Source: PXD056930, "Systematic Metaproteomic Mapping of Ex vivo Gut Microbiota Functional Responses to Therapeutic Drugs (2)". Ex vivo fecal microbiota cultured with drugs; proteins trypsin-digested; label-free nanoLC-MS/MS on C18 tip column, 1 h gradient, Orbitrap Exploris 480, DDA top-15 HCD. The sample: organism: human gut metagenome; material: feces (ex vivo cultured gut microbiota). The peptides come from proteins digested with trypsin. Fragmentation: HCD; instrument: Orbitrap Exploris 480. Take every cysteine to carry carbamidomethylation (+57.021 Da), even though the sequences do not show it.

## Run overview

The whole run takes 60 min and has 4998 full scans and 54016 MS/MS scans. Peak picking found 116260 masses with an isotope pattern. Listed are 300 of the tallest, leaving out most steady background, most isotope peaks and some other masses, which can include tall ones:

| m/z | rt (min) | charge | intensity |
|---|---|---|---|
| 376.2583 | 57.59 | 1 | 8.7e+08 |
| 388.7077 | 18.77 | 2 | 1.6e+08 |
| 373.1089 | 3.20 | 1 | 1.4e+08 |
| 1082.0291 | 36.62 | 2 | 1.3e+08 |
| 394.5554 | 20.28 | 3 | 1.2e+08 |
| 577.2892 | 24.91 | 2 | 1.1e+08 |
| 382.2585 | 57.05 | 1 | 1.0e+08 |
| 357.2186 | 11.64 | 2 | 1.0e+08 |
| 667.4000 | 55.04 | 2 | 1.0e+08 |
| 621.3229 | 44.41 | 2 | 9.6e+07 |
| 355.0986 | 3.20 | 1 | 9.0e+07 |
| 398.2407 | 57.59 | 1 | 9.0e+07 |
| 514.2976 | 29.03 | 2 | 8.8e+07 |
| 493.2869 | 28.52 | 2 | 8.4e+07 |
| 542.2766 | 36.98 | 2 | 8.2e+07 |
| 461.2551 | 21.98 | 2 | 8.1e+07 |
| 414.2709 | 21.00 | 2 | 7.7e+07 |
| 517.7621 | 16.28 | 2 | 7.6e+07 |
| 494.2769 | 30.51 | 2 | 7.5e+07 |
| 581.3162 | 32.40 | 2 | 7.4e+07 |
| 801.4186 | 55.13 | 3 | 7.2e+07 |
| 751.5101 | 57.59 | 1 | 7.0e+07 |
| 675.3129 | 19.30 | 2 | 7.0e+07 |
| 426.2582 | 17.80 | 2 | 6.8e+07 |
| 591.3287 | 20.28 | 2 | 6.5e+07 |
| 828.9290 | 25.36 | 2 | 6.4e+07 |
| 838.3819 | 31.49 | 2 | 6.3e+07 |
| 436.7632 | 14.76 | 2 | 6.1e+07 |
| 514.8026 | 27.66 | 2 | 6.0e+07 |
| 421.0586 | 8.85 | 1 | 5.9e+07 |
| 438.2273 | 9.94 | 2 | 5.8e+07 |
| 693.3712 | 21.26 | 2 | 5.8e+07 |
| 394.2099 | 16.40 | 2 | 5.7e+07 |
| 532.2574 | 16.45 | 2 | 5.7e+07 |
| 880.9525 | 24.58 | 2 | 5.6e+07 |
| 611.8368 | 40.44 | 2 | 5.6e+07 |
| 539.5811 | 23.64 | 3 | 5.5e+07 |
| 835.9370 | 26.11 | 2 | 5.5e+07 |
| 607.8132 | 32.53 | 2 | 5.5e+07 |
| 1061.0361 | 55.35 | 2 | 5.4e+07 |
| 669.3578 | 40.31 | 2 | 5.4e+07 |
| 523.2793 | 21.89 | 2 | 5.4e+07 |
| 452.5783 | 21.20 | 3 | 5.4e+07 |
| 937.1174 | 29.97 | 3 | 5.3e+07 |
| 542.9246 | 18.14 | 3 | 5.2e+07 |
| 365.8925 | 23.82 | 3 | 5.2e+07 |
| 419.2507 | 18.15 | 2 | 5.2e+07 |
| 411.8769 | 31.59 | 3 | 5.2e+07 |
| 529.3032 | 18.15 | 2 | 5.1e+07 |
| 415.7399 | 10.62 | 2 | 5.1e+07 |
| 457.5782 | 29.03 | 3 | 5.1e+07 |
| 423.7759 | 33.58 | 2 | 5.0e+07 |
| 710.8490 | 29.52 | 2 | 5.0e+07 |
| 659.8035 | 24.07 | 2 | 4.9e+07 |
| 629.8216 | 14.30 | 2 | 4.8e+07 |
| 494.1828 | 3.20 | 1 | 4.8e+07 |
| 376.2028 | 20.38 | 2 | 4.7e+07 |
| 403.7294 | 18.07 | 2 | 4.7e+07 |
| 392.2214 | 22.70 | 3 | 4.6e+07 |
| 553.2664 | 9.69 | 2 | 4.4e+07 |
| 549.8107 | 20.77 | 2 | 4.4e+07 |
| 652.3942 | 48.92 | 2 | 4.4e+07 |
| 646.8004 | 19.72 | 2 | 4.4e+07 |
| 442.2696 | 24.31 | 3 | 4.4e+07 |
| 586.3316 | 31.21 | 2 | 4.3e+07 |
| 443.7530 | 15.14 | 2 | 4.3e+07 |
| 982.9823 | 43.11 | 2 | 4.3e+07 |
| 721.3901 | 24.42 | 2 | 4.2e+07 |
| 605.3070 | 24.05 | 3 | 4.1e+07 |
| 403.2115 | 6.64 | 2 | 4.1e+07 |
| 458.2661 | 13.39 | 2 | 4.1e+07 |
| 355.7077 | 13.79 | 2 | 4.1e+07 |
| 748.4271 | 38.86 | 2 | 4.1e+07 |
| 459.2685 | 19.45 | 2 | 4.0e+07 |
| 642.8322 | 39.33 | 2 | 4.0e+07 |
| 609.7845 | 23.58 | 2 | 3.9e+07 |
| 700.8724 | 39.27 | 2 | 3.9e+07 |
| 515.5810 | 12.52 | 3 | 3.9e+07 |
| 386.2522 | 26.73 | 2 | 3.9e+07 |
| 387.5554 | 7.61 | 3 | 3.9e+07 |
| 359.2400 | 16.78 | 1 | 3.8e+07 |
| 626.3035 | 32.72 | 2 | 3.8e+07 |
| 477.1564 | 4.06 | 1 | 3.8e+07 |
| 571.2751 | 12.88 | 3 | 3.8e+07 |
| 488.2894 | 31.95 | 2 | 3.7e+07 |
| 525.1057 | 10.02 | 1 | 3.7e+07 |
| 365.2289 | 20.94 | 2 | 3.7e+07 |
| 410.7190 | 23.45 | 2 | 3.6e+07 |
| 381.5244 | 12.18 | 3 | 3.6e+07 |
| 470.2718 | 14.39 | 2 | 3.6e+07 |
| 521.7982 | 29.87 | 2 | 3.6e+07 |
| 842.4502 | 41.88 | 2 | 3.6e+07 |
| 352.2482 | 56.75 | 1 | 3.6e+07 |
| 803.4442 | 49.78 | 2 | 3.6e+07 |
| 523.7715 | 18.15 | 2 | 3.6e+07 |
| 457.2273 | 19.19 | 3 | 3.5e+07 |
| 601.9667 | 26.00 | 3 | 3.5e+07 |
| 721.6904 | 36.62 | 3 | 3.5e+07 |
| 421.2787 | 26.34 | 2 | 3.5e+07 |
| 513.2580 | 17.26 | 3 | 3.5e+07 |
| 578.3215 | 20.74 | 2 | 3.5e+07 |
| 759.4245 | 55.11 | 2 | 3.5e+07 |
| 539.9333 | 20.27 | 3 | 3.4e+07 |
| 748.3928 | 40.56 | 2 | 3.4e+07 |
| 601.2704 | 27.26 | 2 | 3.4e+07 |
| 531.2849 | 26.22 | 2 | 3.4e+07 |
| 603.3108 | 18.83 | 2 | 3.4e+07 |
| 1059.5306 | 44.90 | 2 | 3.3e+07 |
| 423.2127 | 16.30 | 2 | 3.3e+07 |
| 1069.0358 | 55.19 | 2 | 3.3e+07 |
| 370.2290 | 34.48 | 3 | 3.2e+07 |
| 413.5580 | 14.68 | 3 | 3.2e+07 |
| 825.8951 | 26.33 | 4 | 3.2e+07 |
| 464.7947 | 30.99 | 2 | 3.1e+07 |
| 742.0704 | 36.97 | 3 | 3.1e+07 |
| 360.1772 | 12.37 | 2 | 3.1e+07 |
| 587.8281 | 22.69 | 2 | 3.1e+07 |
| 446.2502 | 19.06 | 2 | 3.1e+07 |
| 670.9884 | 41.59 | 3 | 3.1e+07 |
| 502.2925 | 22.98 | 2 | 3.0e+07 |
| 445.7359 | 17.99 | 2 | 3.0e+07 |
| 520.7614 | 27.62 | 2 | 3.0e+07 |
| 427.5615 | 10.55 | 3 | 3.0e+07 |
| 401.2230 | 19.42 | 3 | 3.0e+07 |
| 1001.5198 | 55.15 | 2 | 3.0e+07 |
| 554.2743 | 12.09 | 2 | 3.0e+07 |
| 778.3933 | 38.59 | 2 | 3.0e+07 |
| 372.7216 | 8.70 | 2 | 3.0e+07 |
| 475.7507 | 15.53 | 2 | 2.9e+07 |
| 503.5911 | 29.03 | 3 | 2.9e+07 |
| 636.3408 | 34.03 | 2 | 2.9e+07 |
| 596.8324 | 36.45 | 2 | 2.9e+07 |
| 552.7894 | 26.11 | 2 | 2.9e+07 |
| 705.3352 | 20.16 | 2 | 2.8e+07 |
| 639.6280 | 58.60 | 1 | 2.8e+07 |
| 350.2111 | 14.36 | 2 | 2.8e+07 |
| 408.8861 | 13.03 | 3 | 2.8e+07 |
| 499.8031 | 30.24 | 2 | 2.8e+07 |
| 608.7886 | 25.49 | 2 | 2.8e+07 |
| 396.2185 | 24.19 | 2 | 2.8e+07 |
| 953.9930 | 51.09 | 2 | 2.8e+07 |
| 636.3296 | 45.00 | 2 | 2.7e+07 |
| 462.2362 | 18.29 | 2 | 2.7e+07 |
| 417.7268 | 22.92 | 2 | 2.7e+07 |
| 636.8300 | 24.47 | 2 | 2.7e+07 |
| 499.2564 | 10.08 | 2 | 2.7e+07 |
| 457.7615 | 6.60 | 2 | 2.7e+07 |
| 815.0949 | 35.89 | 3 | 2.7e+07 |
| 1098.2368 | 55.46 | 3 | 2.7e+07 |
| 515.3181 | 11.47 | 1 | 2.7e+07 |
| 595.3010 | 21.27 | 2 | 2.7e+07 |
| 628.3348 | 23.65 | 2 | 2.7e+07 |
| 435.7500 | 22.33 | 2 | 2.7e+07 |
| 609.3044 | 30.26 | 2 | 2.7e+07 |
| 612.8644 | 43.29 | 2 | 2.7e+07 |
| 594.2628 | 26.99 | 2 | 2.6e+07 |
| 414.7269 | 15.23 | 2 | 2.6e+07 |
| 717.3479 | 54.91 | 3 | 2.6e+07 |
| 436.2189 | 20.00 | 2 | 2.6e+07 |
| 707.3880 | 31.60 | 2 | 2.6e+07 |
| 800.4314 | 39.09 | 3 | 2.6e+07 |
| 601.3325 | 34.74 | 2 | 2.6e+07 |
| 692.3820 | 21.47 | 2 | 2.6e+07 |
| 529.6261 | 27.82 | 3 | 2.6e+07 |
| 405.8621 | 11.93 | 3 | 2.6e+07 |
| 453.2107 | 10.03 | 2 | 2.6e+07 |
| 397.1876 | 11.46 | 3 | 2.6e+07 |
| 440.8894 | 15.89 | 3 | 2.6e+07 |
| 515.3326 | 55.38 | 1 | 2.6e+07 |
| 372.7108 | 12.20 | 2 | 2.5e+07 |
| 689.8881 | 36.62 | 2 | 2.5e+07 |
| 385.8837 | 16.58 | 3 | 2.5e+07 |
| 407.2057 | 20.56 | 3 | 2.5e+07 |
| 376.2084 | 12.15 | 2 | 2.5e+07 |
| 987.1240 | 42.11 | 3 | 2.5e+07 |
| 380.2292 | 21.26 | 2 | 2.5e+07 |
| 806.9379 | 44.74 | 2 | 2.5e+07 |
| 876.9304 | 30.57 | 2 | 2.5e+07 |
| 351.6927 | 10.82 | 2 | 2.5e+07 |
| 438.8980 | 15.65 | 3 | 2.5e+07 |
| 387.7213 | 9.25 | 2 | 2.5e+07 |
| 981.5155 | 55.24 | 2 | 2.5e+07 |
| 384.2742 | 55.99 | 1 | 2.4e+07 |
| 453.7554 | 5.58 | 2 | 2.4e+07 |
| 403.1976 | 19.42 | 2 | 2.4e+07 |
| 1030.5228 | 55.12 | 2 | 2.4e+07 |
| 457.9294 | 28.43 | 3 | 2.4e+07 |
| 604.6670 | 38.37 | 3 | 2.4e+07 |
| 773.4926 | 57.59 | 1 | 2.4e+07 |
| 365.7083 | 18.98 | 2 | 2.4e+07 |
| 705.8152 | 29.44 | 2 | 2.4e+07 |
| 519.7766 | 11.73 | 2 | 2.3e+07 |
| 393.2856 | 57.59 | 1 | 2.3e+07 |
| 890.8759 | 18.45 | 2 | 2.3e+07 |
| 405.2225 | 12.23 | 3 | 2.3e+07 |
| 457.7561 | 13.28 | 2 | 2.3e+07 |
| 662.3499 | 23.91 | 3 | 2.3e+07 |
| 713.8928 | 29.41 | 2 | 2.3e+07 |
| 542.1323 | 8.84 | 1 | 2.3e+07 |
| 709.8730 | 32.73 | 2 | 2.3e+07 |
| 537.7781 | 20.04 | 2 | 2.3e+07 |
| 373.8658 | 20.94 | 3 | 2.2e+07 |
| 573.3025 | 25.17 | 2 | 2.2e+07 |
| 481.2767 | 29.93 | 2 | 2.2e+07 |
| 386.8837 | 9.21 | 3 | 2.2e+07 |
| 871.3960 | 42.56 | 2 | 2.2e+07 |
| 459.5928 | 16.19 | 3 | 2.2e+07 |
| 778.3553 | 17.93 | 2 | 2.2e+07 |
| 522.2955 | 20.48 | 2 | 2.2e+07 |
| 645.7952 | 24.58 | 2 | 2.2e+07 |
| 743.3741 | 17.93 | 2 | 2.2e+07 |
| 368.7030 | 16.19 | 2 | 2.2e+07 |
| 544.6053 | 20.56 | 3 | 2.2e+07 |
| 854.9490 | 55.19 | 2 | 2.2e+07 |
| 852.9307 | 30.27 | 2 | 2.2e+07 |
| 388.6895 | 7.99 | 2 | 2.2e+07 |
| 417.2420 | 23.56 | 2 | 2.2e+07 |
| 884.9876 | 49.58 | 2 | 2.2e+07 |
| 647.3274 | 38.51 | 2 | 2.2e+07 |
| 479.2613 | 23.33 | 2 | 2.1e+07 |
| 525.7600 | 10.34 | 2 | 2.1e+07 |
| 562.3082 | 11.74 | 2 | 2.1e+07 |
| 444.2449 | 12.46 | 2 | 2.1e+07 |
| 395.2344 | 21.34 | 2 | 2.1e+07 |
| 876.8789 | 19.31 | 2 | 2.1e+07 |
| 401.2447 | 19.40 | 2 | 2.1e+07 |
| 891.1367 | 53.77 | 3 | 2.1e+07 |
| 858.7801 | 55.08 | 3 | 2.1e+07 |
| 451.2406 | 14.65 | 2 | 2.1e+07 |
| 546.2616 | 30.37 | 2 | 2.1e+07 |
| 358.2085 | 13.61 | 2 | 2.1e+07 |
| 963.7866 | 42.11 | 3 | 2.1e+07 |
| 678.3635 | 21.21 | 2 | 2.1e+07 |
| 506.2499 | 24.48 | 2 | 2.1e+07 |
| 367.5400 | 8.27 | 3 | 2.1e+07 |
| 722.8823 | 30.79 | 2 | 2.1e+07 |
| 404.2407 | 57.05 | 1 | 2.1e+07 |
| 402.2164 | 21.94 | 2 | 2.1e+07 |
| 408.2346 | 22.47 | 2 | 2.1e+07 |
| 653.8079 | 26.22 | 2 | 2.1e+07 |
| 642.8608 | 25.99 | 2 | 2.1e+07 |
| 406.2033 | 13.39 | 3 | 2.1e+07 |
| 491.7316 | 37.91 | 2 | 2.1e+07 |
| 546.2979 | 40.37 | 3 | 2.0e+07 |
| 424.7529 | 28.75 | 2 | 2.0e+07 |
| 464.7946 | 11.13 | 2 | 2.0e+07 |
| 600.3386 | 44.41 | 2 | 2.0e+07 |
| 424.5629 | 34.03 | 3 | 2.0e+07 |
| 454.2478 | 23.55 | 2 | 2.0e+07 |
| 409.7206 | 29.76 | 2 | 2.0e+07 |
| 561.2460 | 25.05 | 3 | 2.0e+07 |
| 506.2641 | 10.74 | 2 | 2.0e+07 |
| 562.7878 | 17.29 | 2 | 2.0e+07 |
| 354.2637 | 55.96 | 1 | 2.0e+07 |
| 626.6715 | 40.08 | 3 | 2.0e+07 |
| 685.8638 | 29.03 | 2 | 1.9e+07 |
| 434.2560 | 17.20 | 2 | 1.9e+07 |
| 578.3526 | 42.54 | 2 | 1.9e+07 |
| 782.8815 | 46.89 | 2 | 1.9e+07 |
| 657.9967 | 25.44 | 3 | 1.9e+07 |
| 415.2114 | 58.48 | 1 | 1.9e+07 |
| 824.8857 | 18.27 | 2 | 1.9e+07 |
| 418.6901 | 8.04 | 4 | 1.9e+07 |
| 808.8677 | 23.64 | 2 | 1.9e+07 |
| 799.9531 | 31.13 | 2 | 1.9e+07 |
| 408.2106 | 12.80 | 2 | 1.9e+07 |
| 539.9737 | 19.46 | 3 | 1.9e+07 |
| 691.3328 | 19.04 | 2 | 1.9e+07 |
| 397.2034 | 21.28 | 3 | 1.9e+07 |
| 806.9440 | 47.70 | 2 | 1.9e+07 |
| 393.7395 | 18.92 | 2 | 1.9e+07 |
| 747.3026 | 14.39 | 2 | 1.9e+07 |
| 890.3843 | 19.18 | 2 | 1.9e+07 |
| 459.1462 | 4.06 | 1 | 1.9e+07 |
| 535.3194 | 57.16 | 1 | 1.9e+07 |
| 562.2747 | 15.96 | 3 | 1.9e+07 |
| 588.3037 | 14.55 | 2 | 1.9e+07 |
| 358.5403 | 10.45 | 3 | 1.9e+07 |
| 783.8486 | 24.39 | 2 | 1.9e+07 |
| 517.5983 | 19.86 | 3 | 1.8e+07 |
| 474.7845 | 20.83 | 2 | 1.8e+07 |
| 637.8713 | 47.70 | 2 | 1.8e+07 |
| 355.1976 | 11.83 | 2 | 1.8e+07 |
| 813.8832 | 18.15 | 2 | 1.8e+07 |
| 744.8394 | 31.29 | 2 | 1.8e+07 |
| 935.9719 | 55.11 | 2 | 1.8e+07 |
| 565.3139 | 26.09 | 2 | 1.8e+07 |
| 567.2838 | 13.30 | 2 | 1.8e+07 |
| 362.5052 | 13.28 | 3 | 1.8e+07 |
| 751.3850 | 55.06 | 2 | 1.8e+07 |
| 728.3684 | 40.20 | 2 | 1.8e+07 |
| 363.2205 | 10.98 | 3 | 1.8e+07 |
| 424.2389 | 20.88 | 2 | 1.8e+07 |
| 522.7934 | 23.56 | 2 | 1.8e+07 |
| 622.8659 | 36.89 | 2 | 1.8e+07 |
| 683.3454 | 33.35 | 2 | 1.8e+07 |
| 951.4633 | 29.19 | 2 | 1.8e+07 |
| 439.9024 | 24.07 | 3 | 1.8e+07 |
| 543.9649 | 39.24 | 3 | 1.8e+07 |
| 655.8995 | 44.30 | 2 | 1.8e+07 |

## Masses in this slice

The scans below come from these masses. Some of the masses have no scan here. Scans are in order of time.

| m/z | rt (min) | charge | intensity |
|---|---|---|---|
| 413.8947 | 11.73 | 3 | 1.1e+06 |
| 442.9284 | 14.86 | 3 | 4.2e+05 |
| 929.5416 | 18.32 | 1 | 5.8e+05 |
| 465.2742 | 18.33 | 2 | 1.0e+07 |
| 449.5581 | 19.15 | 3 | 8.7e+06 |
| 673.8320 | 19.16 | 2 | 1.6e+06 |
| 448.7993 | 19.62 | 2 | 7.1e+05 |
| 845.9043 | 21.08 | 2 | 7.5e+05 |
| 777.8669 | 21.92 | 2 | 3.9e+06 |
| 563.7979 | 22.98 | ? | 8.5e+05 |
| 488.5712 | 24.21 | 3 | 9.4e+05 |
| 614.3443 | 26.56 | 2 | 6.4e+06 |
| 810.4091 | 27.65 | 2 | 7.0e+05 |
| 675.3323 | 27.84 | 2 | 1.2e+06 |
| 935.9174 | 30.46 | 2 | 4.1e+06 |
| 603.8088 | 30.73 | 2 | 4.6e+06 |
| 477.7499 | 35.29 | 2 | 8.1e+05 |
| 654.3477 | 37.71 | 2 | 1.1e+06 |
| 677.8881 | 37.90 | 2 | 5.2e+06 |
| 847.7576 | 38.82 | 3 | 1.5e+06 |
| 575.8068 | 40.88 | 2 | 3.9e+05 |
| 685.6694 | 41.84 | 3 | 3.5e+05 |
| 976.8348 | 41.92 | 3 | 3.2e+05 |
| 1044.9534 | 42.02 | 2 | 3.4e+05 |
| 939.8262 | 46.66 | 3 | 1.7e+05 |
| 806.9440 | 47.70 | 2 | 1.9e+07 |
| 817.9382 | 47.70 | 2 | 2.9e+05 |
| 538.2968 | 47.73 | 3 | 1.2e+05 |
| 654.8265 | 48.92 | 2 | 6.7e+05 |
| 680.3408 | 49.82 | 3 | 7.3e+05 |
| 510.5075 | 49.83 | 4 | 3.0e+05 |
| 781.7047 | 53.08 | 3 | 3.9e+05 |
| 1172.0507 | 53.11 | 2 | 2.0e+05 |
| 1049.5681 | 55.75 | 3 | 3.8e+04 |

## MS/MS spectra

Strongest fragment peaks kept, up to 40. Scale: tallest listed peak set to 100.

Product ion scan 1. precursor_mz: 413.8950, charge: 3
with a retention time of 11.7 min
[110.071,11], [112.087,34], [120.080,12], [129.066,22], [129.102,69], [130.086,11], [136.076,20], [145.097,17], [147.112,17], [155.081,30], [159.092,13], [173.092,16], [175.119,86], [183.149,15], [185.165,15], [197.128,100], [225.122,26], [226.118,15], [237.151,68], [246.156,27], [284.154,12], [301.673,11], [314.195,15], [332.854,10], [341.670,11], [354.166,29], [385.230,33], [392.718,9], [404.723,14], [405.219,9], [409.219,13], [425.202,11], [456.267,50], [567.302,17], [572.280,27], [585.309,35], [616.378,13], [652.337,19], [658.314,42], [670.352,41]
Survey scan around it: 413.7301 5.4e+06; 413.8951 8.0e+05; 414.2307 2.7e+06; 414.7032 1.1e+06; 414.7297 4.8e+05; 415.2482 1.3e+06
Candidate: ATAPLKPAEDAR (0.75); GPNGRLGDARAR (0.05); something unlisted (0.20)
Fragment assignments (top candidate): 112.09: imm R-NH3; 145.10: a2; 155.08: b2-H2O; 173.09: b2; 175.12: y1; 226.12: b3-H2O; 246.16: y2; 332.85: y9 3+; 658.31: y6

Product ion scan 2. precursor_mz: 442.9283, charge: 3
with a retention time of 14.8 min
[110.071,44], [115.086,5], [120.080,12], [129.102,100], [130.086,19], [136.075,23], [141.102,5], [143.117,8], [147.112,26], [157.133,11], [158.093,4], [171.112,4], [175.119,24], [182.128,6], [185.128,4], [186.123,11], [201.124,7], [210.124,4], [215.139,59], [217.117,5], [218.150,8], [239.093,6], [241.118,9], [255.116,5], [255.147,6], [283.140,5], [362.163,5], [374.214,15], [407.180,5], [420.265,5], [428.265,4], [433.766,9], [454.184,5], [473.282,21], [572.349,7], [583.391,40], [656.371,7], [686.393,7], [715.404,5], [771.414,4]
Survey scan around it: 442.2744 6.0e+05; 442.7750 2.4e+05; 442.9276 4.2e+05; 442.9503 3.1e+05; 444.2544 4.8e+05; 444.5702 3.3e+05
Candidate: KGKVPMNVVAQR (0.95)
Fragment assignments: 158.09: y1-NH3; 175.12: y1; 186.12: b2; 374.21: y3; 473.28: y4; 572.35: y5; 686.39: y6

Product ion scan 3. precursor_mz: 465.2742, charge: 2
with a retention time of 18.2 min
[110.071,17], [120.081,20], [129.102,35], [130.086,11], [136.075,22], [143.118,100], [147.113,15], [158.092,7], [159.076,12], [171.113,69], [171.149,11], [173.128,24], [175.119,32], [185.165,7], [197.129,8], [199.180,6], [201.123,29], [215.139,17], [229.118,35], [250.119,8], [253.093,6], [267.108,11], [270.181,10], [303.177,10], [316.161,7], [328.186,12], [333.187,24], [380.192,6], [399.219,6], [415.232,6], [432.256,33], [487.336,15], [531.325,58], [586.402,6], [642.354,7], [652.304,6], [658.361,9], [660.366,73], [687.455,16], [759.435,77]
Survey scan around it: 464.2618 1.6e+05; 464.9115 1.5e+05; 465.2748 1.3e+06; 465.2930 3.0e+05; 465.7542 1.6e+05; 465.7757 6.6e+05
Candidate: AVVEVVGTR (0.99)
Fragment assignments: 143.12: a2; 158.09: y1-NH3; 159.08: internal-GT; 171.11: b2; 175.12: y1; 201.12: internal-VE-CO; 229.12: internal-VE; 270.18: b3; 316.16: y3-NH3; 328.19: internal-VVE; 333.19: y3; 399.22: b4; 415.23: y4-NH3; 432.26: y4; 531.33: y5; 642.35: y6-H2O; 660.37: y6; 759.44: y7

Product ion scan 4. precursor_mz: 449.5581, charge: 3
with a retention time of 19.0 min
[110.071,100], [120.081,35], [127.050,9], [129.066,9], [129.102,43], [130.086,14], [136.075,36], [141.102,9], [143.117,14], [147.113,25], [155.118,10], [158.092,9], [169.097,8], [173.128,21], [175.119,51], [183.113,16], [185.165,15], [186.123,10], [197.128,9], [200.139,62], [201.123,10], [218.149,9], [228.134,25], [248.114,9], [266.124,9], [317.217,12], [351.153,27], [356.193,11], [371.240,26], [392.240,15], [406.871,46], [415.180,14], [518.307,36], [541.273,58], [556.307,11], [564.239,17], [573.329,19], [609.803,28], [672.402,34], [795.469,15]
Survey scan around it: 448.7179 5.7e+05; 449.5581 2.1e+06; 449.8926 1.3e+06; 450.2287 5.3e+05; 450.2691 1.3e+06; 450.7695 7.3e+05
Candidate: GAHYREDFPVR (0.99)
Fragment assignments: 110.07: imm H; 120.08: imm F; 129.07: b2; 136.08: imm Y; 158.09: y1-NH3; 175.12: y1; 186.12: y3 2+; 197.13: internal-PV; 248.11: b3-H2O; 266.12: b3; 371.24: y3; 406.87: y9 3+; 415.18: b7 2+; 518.31: y4; 541.27: y8 2+; 564.24: internal-YRED; 609.80: y9 2+

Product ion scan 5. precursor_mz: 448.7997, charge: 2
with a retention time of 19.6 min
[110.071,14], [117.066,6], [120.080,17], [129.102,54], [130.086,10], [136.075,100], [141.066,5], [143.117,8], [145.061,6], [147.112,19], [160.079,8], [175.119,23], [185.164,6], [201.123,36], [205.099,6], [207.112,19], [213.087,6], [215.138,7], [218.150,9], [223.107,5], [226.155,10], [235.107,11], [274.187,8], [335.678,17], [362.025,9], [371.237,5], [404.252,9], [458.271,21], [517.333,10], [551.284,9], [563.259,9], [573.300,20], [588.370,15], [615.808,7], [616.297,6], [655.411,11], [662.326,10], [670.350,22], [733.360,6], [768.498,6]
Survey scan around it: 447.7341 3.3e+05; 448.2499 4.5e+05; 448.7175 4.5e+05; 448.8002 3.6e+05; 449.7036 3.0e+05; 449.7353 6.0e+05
Candidate: KLVAAGPKL (0.90)
Fragment assignments: 655.41: y7; 768.50: y8

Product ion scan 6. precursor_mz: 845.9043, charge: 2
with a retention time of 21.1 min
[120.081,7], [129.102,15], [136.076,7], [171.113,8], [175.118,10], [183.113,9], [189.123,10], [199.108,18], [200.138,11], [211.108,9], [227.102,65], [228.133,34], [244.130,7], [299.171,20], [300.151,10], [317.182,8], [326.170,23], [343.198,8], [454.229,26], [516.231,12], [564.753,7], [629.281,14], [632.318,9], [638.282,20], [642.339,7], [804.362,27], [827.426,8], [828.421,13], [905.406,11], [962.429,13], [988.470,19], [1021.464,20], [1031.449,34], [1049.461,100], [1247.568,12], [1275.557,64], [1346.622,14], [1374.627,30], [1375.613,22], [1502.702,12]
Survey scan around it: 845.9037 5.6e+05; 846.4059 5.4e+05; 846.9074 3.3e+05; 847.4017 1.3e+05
Candidate: FQRAEGDTGSPEVQVA (0.99)
Fragment assignments: 120.08: imm F; 171.11: y2-H2O; 189.12: y2; 199.11: internal-PE-CO; 200.14: internal-VQ-CO; 227.10: internal-PE; 228.13: internal-VQ; 299.17: y3-H2O; 300.15: y3-NH3; 317.18: y3; 326.17: internal-PEV; 454.23: internal-PEVQ; 516.23: b10-H2O 2+; 564.75: b11-H2O 2+; 629.28: b12-H2O 2+; 632.32: b5; 638.28: b12 2+; 642.34: y6; 804.36: b7; 905.41: b8; 962.43: b9; 1021.46: a10; 1031.45: b10-H2O; 1049.46: b10; 1247.57: a12; 1275.56: b12; 1346.62: a13; 1374.63: b13

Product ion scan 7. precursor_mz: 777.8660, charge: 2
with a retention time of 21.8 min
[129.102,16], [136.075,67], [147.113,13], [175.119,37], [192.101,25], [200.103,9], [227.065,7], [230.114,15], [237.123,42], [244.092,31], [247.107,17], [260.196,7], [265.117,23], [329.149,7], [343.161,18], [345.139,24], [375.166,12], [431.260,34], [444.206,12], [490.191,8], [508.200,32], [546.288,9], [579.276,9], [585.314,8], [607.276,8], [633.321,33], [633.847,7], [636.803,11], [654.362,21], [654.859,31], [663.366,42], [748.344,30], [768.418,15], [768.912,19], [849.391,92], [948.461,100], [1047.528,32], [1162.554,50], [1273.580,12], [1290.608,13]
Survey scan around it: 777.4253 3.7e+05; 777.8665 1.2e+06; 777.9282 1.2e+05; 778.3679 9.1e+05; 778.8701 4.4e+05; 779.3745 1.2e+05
Candidate: YTQDVVTDSDGNLK (0.99)
Fragment assignments: 129.10: y1-H2O; 136.08: imm Y; 147.11: y1; 230.11: internal-TQ; 237.12: a2; 244.09: internal-QD; 247.11: b2-H2O; 260.20: y2; 265.12: b2; 343.16: internal-QDV; 345.14: internal-TQD; 375.17: b3-H2O; 431.26: y4; 444.21: internal-TQDV; 490.19: b4-H2O; 508.20: b4; 546.29: y5; 579.28: a5; 607.28: b5; 633.32: y6; 636.80: y12-H2O 2+; 748.34: y7; 849.39: y8; 948.46: y9; 1047.53: y10; 1162.55: y11; 1273.58: y12-NH3; 1290.61: y12

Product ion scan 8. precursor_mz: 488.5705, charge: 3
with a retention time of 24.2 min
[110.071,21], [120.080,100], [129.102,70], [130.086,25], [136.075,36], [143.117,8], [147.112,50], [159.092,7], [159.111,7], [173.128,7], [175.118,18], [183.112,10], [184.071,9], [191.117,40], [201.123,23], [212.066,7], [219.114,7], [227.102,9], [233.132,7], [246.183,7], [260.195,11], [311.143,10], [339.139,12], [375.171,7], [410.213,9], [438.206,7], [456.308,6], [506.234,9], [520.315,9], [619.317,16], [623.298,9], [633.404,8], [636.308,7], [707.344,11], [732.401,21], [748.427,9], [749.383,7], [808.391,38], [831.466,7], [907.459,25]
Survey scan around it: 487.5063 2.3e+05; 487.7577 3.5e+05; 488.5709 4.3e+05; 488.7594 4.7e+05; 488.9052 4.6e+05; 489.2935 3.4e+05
Candidate: AFGSGHVTASSWTR (0.90)
Fragment assignments: 110.07: imm H; 120.08: imm F; 159.09: imm W; 173.13: internal-VT-CO; 175.12: y1; 183.11: internal-VT-H2O; 191.12: a2; 201.12: internal-VT; 219.11: b2; 339.14: internal-GSGH; 623.30: y12 2+; 636.31: y5; 707.34: y6; 808.39: y7; 907.46: y8

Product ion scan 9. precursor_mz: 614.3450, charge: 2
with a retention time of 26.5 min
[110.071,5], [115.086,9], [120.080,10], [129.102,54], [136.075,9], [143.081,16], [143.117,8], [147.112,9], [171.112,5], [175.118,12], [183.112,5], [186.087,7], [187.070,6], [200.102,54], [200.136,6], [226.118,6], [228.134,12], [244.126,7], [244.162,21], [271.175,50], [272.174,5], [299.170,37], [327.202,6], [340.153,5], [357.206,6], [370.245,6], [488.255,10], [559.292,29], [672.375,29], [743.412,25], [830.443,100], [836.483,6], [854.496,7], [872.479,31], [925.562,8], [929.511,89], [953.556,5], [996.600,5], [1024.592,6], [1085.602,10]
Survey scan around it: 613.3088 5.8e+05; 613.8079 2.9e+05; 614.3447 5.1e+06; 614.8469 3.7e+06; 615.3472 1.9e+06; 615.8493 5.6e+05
Candidate: AAGVVSALAQNAR (0.99)
Fragment assignments: 115.09: a2; 143.08: b2; 175.12: y1; 186.09: internal-NA; 200.10: b3; 228.13: internal-AGV; 271.18: a4; 299.17: b4; 327.20: internal-AGVV; 488.26: y4; 559.29: y5; 672.38: y6; 743.41: y7; 830.44: y8; 929.51: y9; 1085.60: y11

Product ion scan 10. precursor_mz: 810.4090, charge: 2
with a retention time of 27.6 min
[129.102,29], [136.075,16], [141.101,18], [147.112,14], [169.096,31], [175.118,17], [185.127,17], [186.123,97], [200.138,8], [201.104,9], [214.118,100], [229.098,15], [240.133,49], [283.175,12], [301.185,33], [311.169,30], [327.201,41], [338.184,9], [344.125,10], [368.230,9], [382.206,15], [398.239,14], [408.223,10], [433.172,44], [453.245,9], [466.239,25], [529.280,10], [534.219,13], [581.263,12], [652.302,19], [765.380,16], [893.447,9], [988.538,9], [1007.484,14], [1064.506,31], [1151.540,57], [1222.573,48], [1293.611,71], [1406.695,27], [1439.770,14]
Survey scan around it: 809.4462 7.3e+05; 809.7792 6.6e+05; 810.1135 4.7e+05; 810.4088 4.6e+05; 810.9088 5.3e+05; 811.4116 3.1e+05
Candidate: NVIAASGNQLADQYR (0.99)
Fragment assignments: 136.08: imm Y; 175.12: y1; 185.13: internal-IA; 186.12: a2; 214.12: b2; 327.20: b3; 338.18: y2; 398.24: b4; 466.24: y3; 581.26: y4; 652.30: y5; 765.38: y6; 893.45: y7; 1007.48: y8; 1064.51: y9; 1151.54: y10; 1222.57: y11; 1293.61: y12; 1406.70: y13
Probable second peptide in the scan: AAPAAAPAPAAKPVAAGAATISAPMPGK/3 at m/z 809.45, with 147.11: y1; 240.13: b3; 301.19: y3; 311.17: b4; 382.21: b5; 453.25: b6; 529.28: y5

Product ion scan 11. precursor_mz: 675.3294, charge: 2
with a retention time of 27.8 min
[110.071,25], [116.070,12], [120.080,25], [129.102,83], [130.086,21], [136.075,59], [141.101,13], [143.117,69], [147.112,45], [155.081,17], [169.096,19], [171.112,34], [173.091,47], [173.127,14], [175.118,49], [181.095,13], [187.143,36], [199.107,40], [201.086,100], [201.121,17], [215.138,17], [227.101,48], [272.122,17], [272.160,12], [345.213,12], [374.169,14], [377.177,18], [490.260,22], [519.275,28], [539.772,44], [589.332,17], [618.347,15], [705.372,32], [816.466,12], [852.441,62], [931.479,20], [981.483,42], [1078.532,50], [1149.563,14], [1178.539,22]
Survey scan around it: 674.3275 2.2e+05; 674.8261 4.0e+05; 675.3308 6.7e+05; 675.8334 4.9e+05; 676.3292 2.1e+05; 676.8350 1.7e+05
Candidate: AEAPEFSVGDTVK (0.99)
Fragment assignments: 120.08: imm F; 129.10: y1-H2O; 130.09: y1-NH3; 141.10: internal-AP-CO; 147.11: y1; 169.10: internal-AP; 173.09: a2; 173.13: internal-TV-CO; 199.11: internal-PE-CO; 201.09: b2; 201.12: internal-TV; 227.10: internal-PE; 272.12: b3; 374.17: internal-PEF; 519.28: y5; 539.77: y10 2+; 618.35: y6; 705.37: y7; 852.44: y8; 981.48: y9; 1078.53: y10; 1149.56: y11

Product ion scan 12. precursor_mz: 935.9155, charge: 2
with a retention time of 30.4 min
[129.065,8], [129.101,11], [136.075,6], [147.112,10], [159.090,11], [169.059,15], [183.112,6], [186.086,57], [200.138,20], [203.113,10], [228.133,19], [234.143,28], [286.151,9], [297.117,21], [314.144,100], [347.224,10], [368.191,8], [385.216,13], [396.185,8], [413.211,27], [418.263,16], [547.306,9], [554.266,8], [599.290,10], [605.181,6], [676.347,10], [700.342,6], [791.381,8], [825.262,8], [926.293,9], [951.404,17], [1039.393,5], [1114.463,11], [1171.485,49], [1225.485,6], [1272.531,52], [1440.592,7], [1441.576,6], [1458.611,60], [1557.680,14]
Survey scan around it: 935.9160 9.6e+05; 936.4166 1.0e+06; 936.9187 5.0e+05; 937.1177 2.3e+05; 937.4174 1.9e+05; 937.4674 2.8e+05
Candidate: GQQVWTGYCDEEAISK (0.99)
Fragment assignments: 129.10: y1-H2O; 136.08: imm Y; 147.11: y1; 159.09: imm W; 169.06: b2-NH3; 186.09: b2; 200.14: internal-QV-CO; 228.13: internal-QV; 234.14: y2; 286.15: a3; 297.12: b3-NH3; 314.14: b3; 347.22: y3; 385.22: a4; 396.19: b4-NH3; 413.21: b4; 418.26: y4; 547.31: y5; 599.29: b5; 676.35: y6; 700.34: b6; 951.40: y8; 1114.46: y9; 1171.49: y10; 1272.53: y11; 1440.59: y12-H2O; 1441.58: y12-NH3; 1458.61: y12; 1557.68: y13

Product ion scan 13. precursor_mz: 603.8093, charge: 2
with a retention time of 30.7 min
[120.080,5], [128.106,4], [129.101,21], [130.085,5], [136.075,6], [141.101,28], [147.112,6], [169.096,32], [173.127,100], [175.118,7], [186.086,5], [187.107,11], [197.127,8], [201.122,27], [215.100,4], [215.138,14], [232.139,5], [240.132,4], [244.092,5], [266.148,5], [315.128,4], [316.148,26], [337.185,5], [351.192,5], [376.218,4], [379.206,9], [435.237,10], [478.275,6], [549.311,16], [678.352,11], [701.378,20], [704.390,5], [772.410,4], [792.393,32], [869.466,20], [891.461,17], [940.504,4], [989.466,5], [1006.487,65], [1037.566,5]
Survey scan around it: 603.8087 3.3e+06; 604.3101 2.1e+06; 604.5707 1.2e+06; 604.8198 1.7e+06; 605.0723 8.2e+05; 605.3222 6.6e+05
Candidate: TVDVNEAVFGR (0.99)
Fragment assignments: 120.08: imm F; 173.13: a2; 175.12: y1; 187.11: internal-VD-CO; 201.12: b2; 215.10: internal-VD; 232.14: y2; 244.09: internal-NE; 315.13: internal-NEA; 316.15: b3; 379.21: y3; 478.28: y4; 549.31: y5; 678.35: y6; 792.39: y7; 891.46: y8; 989.47: y9-NH3; 1006.49: y9

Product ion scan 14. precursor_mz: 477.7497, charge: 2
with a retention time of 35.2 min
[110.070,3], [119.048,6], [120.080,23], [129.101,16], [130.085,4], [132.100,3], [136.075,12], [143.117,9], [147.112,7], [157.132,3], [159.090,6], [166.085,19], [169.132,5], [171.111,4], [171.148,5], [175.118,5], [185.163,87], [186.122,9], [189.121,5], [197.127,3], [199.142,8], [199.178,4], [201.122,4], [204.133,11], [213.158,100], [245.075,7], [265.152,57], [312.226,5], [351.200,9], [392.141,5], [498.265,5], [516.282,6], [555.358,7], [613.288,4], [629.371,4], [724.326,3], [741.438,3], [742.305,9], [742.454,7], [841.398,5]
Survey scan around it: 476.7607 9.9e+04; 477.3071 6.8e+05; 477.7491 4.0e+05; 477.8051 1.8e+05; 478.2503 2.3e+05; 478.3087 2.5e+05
Candidate: LVEDFFGK (0.99)
Fragment assignments: 120.08: imm F; 129.10: y1-H2O; 130.09: y1-NH3; 147.11: y1; 185.16: a2; 186.12: y2-H2O; 204.13: y2; 213.16: b2; 245.08: internal-ED; 351.20: y3; 392.14: internal-EDF; 498.27: y4; 613.29: y5; 724.33: y6-H2O; 841.40: y7

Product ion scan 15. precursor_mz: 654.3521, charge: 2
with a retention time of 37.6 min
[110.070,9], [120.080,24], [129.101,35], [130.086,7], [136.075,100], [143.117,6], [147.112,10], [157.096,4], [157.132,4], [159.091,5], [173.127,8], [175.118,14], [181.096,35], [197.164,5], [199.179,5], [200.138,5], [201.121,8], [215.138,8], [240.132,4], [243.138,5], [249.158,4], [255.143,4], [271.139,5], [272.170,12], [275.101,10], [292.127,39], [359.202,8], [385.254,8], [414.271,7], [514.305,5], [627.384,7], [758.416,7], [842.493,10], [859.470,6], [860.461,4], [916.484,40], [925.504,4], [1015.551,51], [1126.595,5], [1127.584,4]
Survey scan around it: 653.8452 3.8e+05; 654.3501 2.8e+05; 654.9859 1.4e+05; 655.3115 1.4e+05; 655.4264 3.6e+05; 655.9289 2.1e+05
Candidate: YQVGTMIEIPR selected as M+1 (0.90)
Fragment assignments: 129.10: internal-VG-CO; 136.08: imm Y; 157.10: internal-VG; 175.12: y1; 255.14: y2-NH3; 272.17: y2; 275.10: b2-NH3; 292.13: b2; 385.25: y3; 627.38: y5; 758.42: y6; 859.47: y7; 916.48: y8; 1015.55: y9; 1126.60: y10-NH3

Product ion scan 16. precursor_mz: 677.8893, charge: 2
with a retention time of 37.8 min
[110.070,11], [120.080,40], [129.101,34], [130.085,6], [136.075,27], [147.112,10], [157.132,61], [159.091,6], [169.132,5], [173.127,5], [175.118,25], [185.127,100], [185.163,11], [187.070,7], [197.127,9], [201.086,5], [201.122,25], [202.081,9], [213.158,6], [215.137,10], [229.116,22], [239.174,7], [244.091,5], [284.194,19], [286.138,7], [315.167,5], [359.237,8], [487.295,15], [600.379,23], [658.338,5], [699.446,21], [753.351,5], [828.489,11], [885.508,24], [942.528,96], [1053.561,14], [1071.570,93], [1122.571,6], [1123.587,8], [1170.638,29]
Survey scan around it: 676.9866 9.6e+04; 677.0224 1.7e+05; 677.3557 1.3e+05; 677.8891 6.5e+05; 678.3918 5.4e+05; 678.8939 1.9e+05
Candidate: ALVEGGEVIQALR (0.99)
Fragment assignments: 157.13: a2; 175.12: y1; 185.13: b2; 185.16: internal-LV-CO; 187.07: internal-EG; 201.12: internal-VE-CO; 213.16: internal-LV; 229.12: internal-VE; 244.09: internal-EGG; 284.19: b3; 286.14: internal-VEG; 359.24: y3; 487.30: y4; 600.38: y5; 699.45: y6; 828.49: y7; 885.51: y8; 942.53: y9; 1053.56: y10-H2O; 1071.57: y10; 1170.64: y11

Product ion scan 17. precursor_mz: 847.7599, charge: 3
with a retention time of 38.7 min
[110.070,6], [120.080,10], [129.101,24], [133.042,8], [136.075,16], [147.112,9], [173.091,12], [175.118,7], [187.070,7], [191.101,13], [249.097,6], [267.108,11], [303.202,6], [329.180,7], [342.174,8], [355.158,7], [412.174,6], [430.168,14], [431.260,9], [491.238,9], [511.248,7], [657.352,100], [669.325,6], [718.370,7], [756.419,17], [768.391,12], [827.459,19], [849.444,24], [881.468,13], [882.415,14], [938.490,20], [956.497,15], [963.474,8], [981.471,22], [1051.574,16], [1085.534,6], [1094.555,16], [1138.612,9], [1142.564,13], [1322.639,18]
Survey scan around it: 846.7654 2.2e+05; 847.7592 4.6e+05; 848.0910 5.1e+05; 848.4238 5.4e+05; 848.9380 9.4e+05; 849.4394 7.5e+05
Candidate: KFYTEVLGLSCTGEEAVPEQGVK (0.99)
Fragment assignments: 120.08: imm F; 129.10: y1-H2O; 133.04: imm C(cam); 136.08: imm Y; 147.11: y1; 187.07: internal-GE; 303.20: y3; 329.18: y6 2+; 355.16: internal-PEQ; 431.26: y4; 511.25: internal-PEQGV; 657.35: y6; 669.33: b5; 756.42: y7; 768.39: b6; 827.46: y8; 881.47: b7; 938.49: b8; 956.50: y9; 1051.57: b9; 1085.53: y10; 1138.61: b10; 1142.56: y11

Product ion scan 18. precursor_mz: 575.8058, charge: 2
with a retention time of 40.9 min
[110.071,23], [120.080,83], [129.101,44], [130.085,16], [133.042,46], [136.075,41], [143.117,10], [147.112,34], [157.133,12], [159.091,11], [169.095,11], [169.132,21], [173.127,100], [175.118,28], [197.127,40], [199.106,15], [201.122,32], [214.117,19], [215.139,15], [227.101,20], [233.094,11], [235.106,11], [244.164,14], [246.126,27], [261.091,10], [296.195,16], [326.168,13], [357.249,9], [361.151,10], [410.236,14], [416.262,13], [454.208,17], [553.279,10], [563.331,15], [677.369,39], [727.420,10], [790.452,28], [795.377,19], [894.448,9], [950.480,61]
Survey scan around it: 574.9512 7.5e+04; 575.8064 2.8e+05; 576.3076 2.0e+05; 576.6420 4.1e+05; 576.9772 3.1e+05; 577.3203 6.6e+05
Candidate: SICLNFGLAR (0.99)
Fragment assignments: 120.08: imm F; 133.04: imm C(cam); 173.13: a2; 175.12: y1; 201.12: b2; 361.15: b3; 416.26: y4; 563.33: y5; 677.37: y6; 790.45: y7; 950.48: y8
Probable second peptide in the scan: VNPVVPEVVNQVCFK/3 at m/z 576.64, with 147.11: y1; 214.12: b2; 410.24: b4; 454.21: y3; 553.28: y4; 795.38: y6; 894.45: y7

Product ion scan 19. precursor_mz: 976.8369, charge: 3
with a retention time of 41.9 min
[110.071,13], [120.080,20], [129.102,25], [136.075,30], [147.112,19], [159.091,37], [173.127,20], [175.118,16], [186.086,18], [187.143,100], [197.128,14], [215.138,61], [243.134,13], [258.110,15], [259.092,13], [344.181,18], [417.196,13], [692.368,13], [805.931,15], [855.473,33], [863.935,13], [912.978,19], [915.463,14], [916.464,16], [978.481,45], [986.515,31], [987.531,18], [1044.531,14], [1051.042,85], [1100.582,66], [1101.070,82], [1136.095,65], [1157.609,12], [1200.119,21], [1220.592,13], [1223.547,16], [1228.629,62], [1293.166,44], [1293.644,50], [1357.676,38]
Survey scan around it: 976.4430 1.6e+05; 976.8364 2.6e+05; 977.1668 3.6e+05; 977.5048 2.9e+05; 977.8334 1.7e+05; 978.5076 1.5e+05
Candidate: TLEEGQAVEFDVVQGNRGEQAANVVRL (0.90)
Fragment assignments: 120.08: imm F; 186.09: internal-GQ; 187.14: a2; 197.13: b2-H2O; 215.14: b2; 243.13: internal-LE; 259.09: internal-EE; 344.18: b3; 692.37: y13 2+; 805.93: y15 2+; 855.47: y16 2+; 912.98: y17 2+; 986.52: y18 2+; 1051.04: y19 2+; 1100.58: y20 2+; 1136.10: y21 2+; 1200.12: y22 2+; 1228.63: y23 2+; 1293.17: y24 2+; 1357.68: y25 2+

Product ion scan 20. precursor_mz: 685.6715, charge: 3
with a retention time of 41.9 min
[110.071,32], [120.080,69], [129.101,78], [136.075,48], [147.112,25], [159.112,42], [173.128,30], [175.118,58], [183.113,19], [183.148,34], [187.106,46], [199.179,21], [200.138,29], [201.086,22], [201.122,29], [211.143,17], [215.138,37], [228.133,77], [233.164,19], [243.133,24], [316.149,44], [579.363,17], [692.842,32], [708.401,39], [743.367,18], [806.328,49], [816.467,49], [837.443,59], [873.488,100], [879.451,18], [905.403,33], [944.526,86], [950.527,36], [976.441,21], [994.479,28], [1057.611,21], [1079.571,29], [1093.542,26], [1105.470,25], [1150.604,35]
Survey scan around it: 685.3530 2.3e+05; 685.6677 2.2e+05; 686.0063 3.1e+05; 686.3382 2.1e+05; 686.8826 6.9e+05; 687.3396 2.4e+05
Candidate: KGADM[+15.9949]ESAVAELEELYKR (0.90)
Fragment assignments: 120.08: b3-H2O 2+; 136.08: imm Y; 175.12: y1; 579.36: y4; 708.40: y5; 806.33: b8; 837.44: y6; 905.40: b9; 950.53: y7; 976.44: b10; 1079.57: y8; 1105.47: b11; 1150.60: y9

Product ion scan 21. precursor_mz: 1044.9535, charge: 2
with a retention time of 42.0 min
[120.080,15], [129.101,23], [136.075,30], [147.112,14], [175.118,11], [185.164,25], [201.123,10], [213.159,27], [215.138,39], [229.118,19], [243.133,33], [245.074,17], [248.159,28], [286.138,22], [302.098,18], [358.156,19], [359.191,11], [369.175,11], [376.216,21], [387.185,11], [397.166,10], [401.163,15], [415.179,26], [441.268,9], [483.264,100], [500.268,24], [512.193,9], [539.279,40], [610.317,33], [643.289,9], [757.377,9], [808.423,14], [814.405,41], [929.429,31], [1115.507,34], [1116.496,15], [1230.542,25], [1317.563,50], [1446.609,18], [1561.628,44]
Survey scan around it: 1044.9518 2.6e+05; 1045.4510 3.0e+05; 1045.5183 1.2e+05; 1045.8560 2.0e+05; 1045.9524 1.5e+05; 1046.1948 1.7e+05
Candidate: IEDGLDESDWDGFAYQTK (0.99)
Fragment assignments: 120.08: imm F; 129.10: y1-H2O; 136.08: imm Y; 147.11: y1; 201.12: internal-LD-CO; 215.14: a2; 229.12: internal-LD; 243.13: b2; 245.07: internal-ED; 248.16: y2; 286.14: internal-DGL; 302.10: internal-EDG; 358.16: b3; 359.19: y3-NH3; 376.22: y3; 387.19: a4; 397.17: b4-H2O; 401.16: internal-DGLD; 415.18: b4; 539.28: y4; 610.32: y5; 643.29: b6; 757.38: y6; 814.41: y7; 929.43: y8; 1115.51: y9; 1230.54: y10; 1317.56: y11; 1446.61: y12; 1561.63: y13

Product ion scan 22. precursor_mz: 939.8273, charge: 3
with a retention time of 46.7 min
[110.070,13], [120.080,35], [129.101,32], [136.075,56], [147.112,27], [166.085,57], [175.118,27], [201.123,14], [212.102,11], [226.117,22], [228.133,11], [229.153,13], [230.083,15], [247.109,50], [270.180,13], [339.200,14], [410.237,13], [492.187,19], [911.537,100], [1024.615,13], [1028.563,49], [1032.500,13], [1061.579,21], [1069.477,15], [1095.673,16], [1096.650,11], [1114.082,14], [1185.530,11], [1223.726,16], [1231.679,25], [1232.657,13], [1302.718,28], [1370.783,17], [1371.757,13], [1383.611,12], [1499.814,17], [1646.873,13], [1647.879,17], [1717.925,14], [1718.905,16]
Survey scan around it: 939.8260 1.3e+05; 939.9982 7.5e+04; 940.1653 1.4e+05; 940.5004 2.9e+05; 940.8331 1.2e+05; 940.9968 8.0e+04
Candidate: VM[+15.9949]MNVGNPQLAFEFQAIPNKGVGLAR (0.98)
Fragment assignments: 120.08: imm F; 175.12: y1; 212.10: internal-NP; 226.12: internal-PQ; 247.11: b2; 270.18: internal-VGL; 339.20: internal-PQL; 410.24: internal-PQLA; 492.19: b4; 911.54: y9; 1024.62: y10; 1028.56: y19 2+; 1095.67: y11; 1114.08: y21 2+; 1223.73: y12; 1370.78: y13; 1499.81: y14; 1646.87: y15; 1647.88: y15 iso1; 1717.93: y16

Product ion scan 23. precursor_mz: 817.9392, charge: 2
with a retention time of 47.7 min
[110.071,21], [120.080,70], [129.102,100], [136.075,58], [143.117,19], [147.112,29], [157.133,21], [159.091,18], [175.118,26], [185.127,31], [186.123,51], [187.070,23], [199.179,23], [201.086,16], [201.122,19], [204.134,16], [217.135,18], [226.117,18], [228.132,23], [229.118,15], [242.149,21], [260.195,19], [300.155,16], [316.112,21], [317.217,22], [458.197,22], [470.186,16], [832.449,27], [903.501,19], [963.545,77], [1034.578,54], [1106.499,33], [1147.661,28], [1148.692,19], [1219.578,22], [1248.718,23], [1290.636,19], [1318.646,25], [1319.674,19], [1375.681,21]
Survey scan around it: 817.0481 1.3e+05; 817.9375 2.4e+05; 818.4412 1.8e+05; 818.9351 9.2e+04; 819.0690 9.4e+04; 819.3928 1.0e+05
Candidate: EGEATLAPSLDLVGKI, carrying a sodium ion in place of a proton (+21.982 Da) at an undetermined site (0.90)
Fragment assignments: 187.07: b2; 260.20: y2; 316.11: b3; 317.22: y3; 470.19: b5-H2O; 963.55: y9; 1034.58: y10; 1106.50: b11; 1147.66: y11; 1219.58: b12; 1248.72: y12; 1318.65: b13; 1375.68: b14

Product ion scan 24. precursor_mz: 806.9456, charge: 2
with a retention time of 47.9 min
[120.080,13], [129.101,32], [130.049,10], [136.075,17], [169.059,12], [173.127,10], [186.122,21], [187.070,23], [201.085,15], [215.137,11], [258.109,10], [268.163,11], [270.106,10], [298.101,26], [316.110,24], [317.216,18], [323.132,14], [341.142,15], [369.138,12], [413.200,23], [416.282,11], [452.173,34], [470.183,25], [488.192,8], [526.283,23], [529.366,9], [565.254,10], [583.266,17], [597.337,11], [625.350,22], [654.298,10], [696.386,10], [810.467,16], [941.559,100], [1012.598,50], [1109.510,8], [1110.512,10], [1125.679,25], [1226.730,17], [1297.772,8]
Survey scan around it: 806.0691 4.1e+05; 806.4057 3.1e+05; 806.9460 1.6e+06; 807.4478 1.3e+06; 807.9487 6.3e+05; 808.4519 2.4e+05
Relative to scan 23, this peptide measures about 21.99 Da lighter. The peaks in common include scan 23's b2, b3 and y3. Moved by the same mass: that scan's y9 to 941.56, y10 to 1012.60, y11 to 1125.68, y12 to 1226.73.
Candidate: EGEATLAPSLDLVGKI (0.99)
Fragment assignments: 169.06: b2-H2O; 186.12: internal-GK; 187.07: b2; 201.09: internal-EA; 215.14: internal-TL; 298.10: b3-H2O; 316.11: b3; 317.22: y3; 369.14: b4-H2O; 413.20: internal-PSLD; 416.28: y4; 470.18: b5-H2O; 488.19: b5; 526.28: internal-PSLDL; 529.37: y5; 583.27: b6-H2O; 625.35: internal-PSLDLV; 654.30: b7-H2O; 941.56: y9; 1012.60: y10; 1125.68: y11; 1226.73: y12; 1297.77: y13

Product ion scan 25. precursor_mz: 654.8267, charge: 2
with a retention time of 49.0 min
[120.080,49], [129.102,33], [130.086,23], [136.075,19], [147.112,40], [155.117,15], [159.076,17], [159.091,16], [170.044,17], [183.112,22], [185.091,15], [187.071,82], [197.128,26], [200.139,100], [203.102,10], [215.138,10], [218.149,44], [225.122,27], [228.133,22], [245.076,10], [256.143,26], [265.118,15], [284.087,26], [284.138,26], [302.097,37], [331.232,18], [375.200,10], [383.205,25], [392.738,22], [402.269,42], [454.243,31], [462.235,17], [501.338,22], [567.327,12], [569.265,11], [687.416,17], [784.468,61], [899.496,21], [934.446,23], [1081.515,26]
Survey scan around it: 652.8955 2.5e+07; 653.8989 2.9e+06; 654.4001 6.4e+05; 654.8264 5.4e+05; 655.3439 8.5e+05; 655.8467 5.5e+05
Candidate: NLFTELEWEK (0.90)
Fragment assignments: 120.08: imm F; 129.10: y1-H2O; 130.09: y1-NH3; 147.11: y1; 159.09: imm W; 200.14: a2; 228.13: b2; 375.20: b3; 462.24: y3; 934.45: y7; 1081.52: y8

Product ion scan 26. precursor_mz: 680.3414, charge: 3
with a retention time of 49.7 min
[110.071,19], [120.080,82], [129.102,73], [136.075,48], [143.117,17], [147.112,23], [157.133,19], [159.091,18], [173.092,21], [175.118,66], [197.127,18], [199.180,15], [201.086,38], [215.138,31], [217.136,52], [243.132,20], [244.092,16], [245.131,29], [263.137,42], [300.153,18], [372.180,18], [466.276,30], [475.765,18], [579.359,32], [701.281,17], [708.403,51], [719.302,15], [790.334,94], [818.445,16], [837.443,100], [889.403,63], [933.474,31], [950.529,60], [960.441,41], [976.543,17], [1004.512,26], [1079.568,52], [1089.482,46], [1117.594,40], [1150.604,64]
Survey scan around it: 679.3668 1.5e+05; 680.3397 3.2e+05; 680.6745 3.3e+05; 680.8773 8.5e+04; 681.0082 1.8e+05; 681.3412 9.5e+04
Against scan 20, the neutral mass is about 15.99 Da lighter. The peaks in common include scan 20's y1, y4, y5, y6, y7, y8 and y9. Moved by the same mass: that scan's b8 to 790.33, b9 to 889.40, b10 to 960.44, b11 to 1089.48.
Candidate: KGADMESAVAELEELYKR (0.99)
Fragment assignments: 120.08: b3-H2O 2+; 136.08: imm Y; 173.09: internal-AE-CO; 175.12: y1; 201.09: internal-AE; 215.14: internal-EL-CO; 243.13: internal-EL; 244.09: internal-GAD; 300.15: internal-VAE; 466.28: y3; 475.77: y7 2+; 579.36: y4; 708.40: y5; 719.30: b7; 790.33: b8; 837.44: y6; 889.40: b9; 950.53: y7; 960.44: b10; 1079.57: y8; 1089.48: b11; 1150.60: y9

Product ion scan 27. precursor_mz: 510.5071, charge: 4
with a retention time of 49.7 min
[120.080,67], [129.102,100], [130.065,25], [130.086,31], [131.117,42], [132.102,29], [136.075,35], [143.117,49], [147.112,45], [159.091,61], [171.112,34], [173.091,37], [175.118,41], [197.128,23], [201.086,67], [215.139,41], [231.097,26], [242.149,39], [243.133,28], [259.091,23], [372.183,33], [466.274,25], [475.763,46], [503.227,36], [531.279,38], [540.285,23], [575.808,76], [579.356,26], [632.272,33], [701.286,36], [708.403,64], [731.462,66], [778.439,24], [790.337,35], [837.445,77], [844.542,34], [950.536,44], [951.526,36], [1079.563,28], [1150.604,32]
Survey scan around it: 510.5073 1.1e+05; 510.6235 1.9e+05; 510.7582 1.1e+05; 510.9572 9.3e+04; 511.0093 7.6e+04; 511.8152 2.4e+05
The same neutral mass as scan 26, at another charge and at about the same time. Recurring here: scan 26's y3, y4, y5, y6, y7, y7 2+, y8 and y9.
Candidate: KGADMESAVAELEELYKR (0.99)
Fragment assignments: 120.08: b3-H2O 2+; 136.08: imm Y; 143.12: internal-AV-CO; 171.11: internal-AV; 173.09: internal-AE-CO; 175.12: y1; 201.09: internal-AE; 215.14: internal-EL-CO; 231.10: internal-EE-CO; 242.15: internal-AVA; 243.13: internal-EL; 259.09: internal-EE; 372.18: b4; 466.27: y3; 475.76: y7 2+; 503.23: b5; 531.28: y8-H2O 2+; 540.29: y8 2+; 575.81: y9 2+; 579.36: y4; 632.27: b6; 701.29: b7-H2O; 708.40: y5; 790.34: b8; 837.45: y6; 950.54: y7; 1079.56: y8; 1150.60: y9

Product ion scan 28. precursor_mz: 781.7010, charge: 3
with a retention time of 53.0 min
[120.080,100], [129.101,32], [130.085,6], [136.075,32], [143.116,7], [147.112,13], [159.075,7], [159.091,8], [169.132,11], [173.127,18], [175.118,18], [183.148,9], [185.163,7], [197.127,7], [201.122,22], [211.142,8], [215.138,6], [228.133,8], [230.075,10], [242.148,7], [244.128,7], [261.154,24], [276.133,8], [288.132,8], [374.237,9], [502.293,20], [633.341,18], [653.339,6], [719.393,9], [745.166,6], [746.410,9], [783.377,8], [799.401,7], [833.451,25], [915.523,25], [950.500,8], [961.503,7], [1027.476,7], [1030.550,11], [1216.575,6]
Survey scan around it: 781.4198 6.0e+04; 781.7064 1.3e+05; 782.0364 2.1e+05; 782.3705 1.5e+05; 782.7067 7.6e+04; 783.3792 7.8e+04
Candidate: ASFTDEQLNDNFQSLMGAINK (0.90)
Fragment assignments: 120.08: imm F; 129.10: y1-H2O; 130.09: y1-NH3; 147.11: y1; 159.08: b2; 173.13: internal-SL-CO; 201.12: internal-SL; 228.13: internal-LN; 230.08: internal-ND; 242.15: internal-QL; 244.13: y2-NH3; 261.15: y2; 276.13: internal-FQ; 288.13: b3-H2O; 374.24: y3; 502.29: y5; 633.34: y6; 746.41: y7; 833.45: y8; 961.50: y9

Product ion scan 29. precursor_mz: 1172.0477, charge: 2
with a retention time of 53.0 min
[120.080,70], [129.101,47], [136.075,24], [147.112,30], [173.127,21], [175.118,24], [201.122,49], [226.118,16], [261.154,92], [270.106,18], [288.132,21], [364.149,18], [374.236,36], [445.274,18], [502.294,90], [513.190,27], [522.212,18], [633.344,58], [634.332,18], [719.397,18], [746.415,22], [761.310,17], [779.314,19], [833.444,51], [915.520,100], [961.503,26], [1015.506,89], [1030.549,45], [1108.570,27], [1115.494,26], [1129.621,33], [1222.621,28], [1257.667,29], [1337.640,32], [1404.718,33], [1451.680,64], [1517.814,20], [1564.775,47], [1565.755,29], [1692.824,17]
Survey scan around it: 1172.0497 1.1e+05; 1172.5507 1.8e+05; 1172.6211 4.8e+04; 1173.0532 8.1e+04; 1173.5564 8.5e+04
Same neutral mass as scan 28, in a different charge state and at about the same time. The peaks in common include scan 28's y1, y2, y3, y5, y7, y8 and y9.
Candidate: ASFTDEQLNDNFQSLMGAINK (0.99)
Fragment assignments: 120.08: imm F; 129.10: y1-H2O; 147.11: y1; 173.13: internal-SL-CO; 201.12: internal-SL; 261.15: y2; 288.13: b3-H2O; 364.15: internal-FTD; 374.24: y3; 445.27: y4; 502.29: y5; 522.21: b5; 746.42: y7; 761.31: b7-H2O; 779.31: b7; 833.44: y8; 961.50: y9; 1108.57: y10; 1222.62: y11; 1337.64: y12; 1451.68: y13; 1564.78: y14; 1692.82: y15

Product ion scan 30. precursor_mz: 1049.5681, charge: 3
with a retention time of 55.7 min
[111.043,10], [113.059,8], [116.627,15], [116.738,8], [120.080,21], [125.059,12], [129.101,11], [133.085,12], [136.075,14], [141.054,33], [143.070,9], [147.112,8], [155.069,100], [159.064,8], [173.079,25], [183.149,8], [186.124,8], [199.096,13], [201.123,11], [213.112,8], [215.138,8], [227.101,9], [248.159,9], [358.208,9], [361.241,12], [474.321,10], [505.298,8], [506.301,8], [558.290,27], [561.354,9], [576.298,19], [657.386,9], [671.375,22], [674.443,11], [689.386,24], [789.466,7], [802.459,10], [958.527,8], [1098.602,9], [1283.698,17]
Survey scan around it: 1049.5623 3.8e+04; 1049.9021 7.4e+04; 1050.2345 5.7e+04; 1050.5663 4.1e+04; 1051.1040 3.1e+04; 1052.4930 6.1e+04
Candidate: ELGVEPLATWVAGALAGVEPEVMGLGPIAATK (0.55); something unlisted (0.45)
Fragment assignments: 129.10: y1-H2O; 147.11: y1; 215.14: a2; 248.16: y2; 657.39: y7; 958.53: y10; 1283.70: y13

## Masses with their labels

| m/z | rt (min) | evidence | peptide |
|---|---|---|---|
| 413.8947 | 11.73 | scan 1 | ATAPLKPAEDAR (uncertain) |
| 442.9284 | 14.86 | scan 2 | KGKVPMNVVAQR |
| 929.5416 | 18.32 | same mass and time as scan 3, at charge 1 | AVVEVVGTR |
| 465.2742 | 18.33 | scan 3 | AVVEVVGTR |
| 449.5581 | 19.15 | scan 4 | GAHYREDFPVR |
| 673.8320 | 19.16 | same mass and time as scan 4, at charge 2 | GAHYREDFPVR |
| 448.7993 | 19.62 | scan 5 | KLVAAGPKL |
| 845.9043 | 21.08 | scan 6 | FQRAEGDTGSPEVQVA |
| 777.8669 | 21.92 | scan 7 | YTQDVVTDSDGNLK |
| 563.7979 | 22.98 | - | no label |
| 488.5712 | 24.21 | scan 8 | AFGSGHVTASSWTR |
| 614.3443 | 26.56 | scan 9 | AAGVVSALAQNAR |
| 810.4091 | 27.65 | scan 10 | NVIAASGNQLADQYR |
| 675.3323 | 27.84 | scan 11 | AEAPEFSVGDTVK |
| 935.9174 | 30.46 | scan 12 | GQQVWTGYCDEEAISK |
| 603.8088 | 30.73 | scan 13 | TVDVNEAVFGR |
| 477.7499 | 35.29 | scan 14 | LVEDFFGK |
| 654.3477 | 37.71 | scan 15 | YQVGTMIEIPR selected as M+1 |
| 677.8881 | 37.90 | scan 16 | ALVEGGEVIQALR |
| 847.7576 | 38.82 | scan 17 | KFYTEVLGLSCTGEEAVPEQGVK |
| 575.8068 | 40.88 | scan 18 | SICLNFGLAR |
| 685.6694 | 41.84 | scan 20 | KGADM[+15.9949]ESAVAELEELYKR |
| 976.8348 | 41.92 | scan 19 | TLEEGQAVEFDVVQGNRGEQAANVVRL |
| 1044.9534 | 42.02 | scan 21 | IEDGLDESDWDGFAYQTK |
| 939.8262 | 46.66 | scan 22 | VM[+15.9949]MNVGNPQLAFEFQAIPNKGVGLAR |
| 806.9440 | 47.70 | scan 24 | EGEATLAPSLDLVGKI |
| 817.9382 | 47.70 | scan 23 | EGEATLAPSLDLVGKI and a sodium ion in place of a proton (+21.982 Da), position not fixed by the fragments |
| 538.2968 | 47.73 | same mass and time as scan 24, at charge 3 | EGEATLAPSLDLVGKI |
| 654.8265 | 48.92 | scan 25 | NLFTELEWEK |
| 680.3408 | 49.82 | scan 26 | KGADMESAVAELEELYKR |
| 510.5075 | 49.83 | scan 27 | KGADMESAVAELEELYKR |
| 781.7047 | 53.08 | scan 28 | ASFTDEQLNDNFQSLMGAINK |
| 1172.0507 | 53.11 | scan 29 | ASFTDEQLNDNFQSLMGAINK |
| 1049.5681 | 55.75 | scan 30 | ELGVEPLATWVAGALAGVEPEVMGLGPIAATK (uncertain) |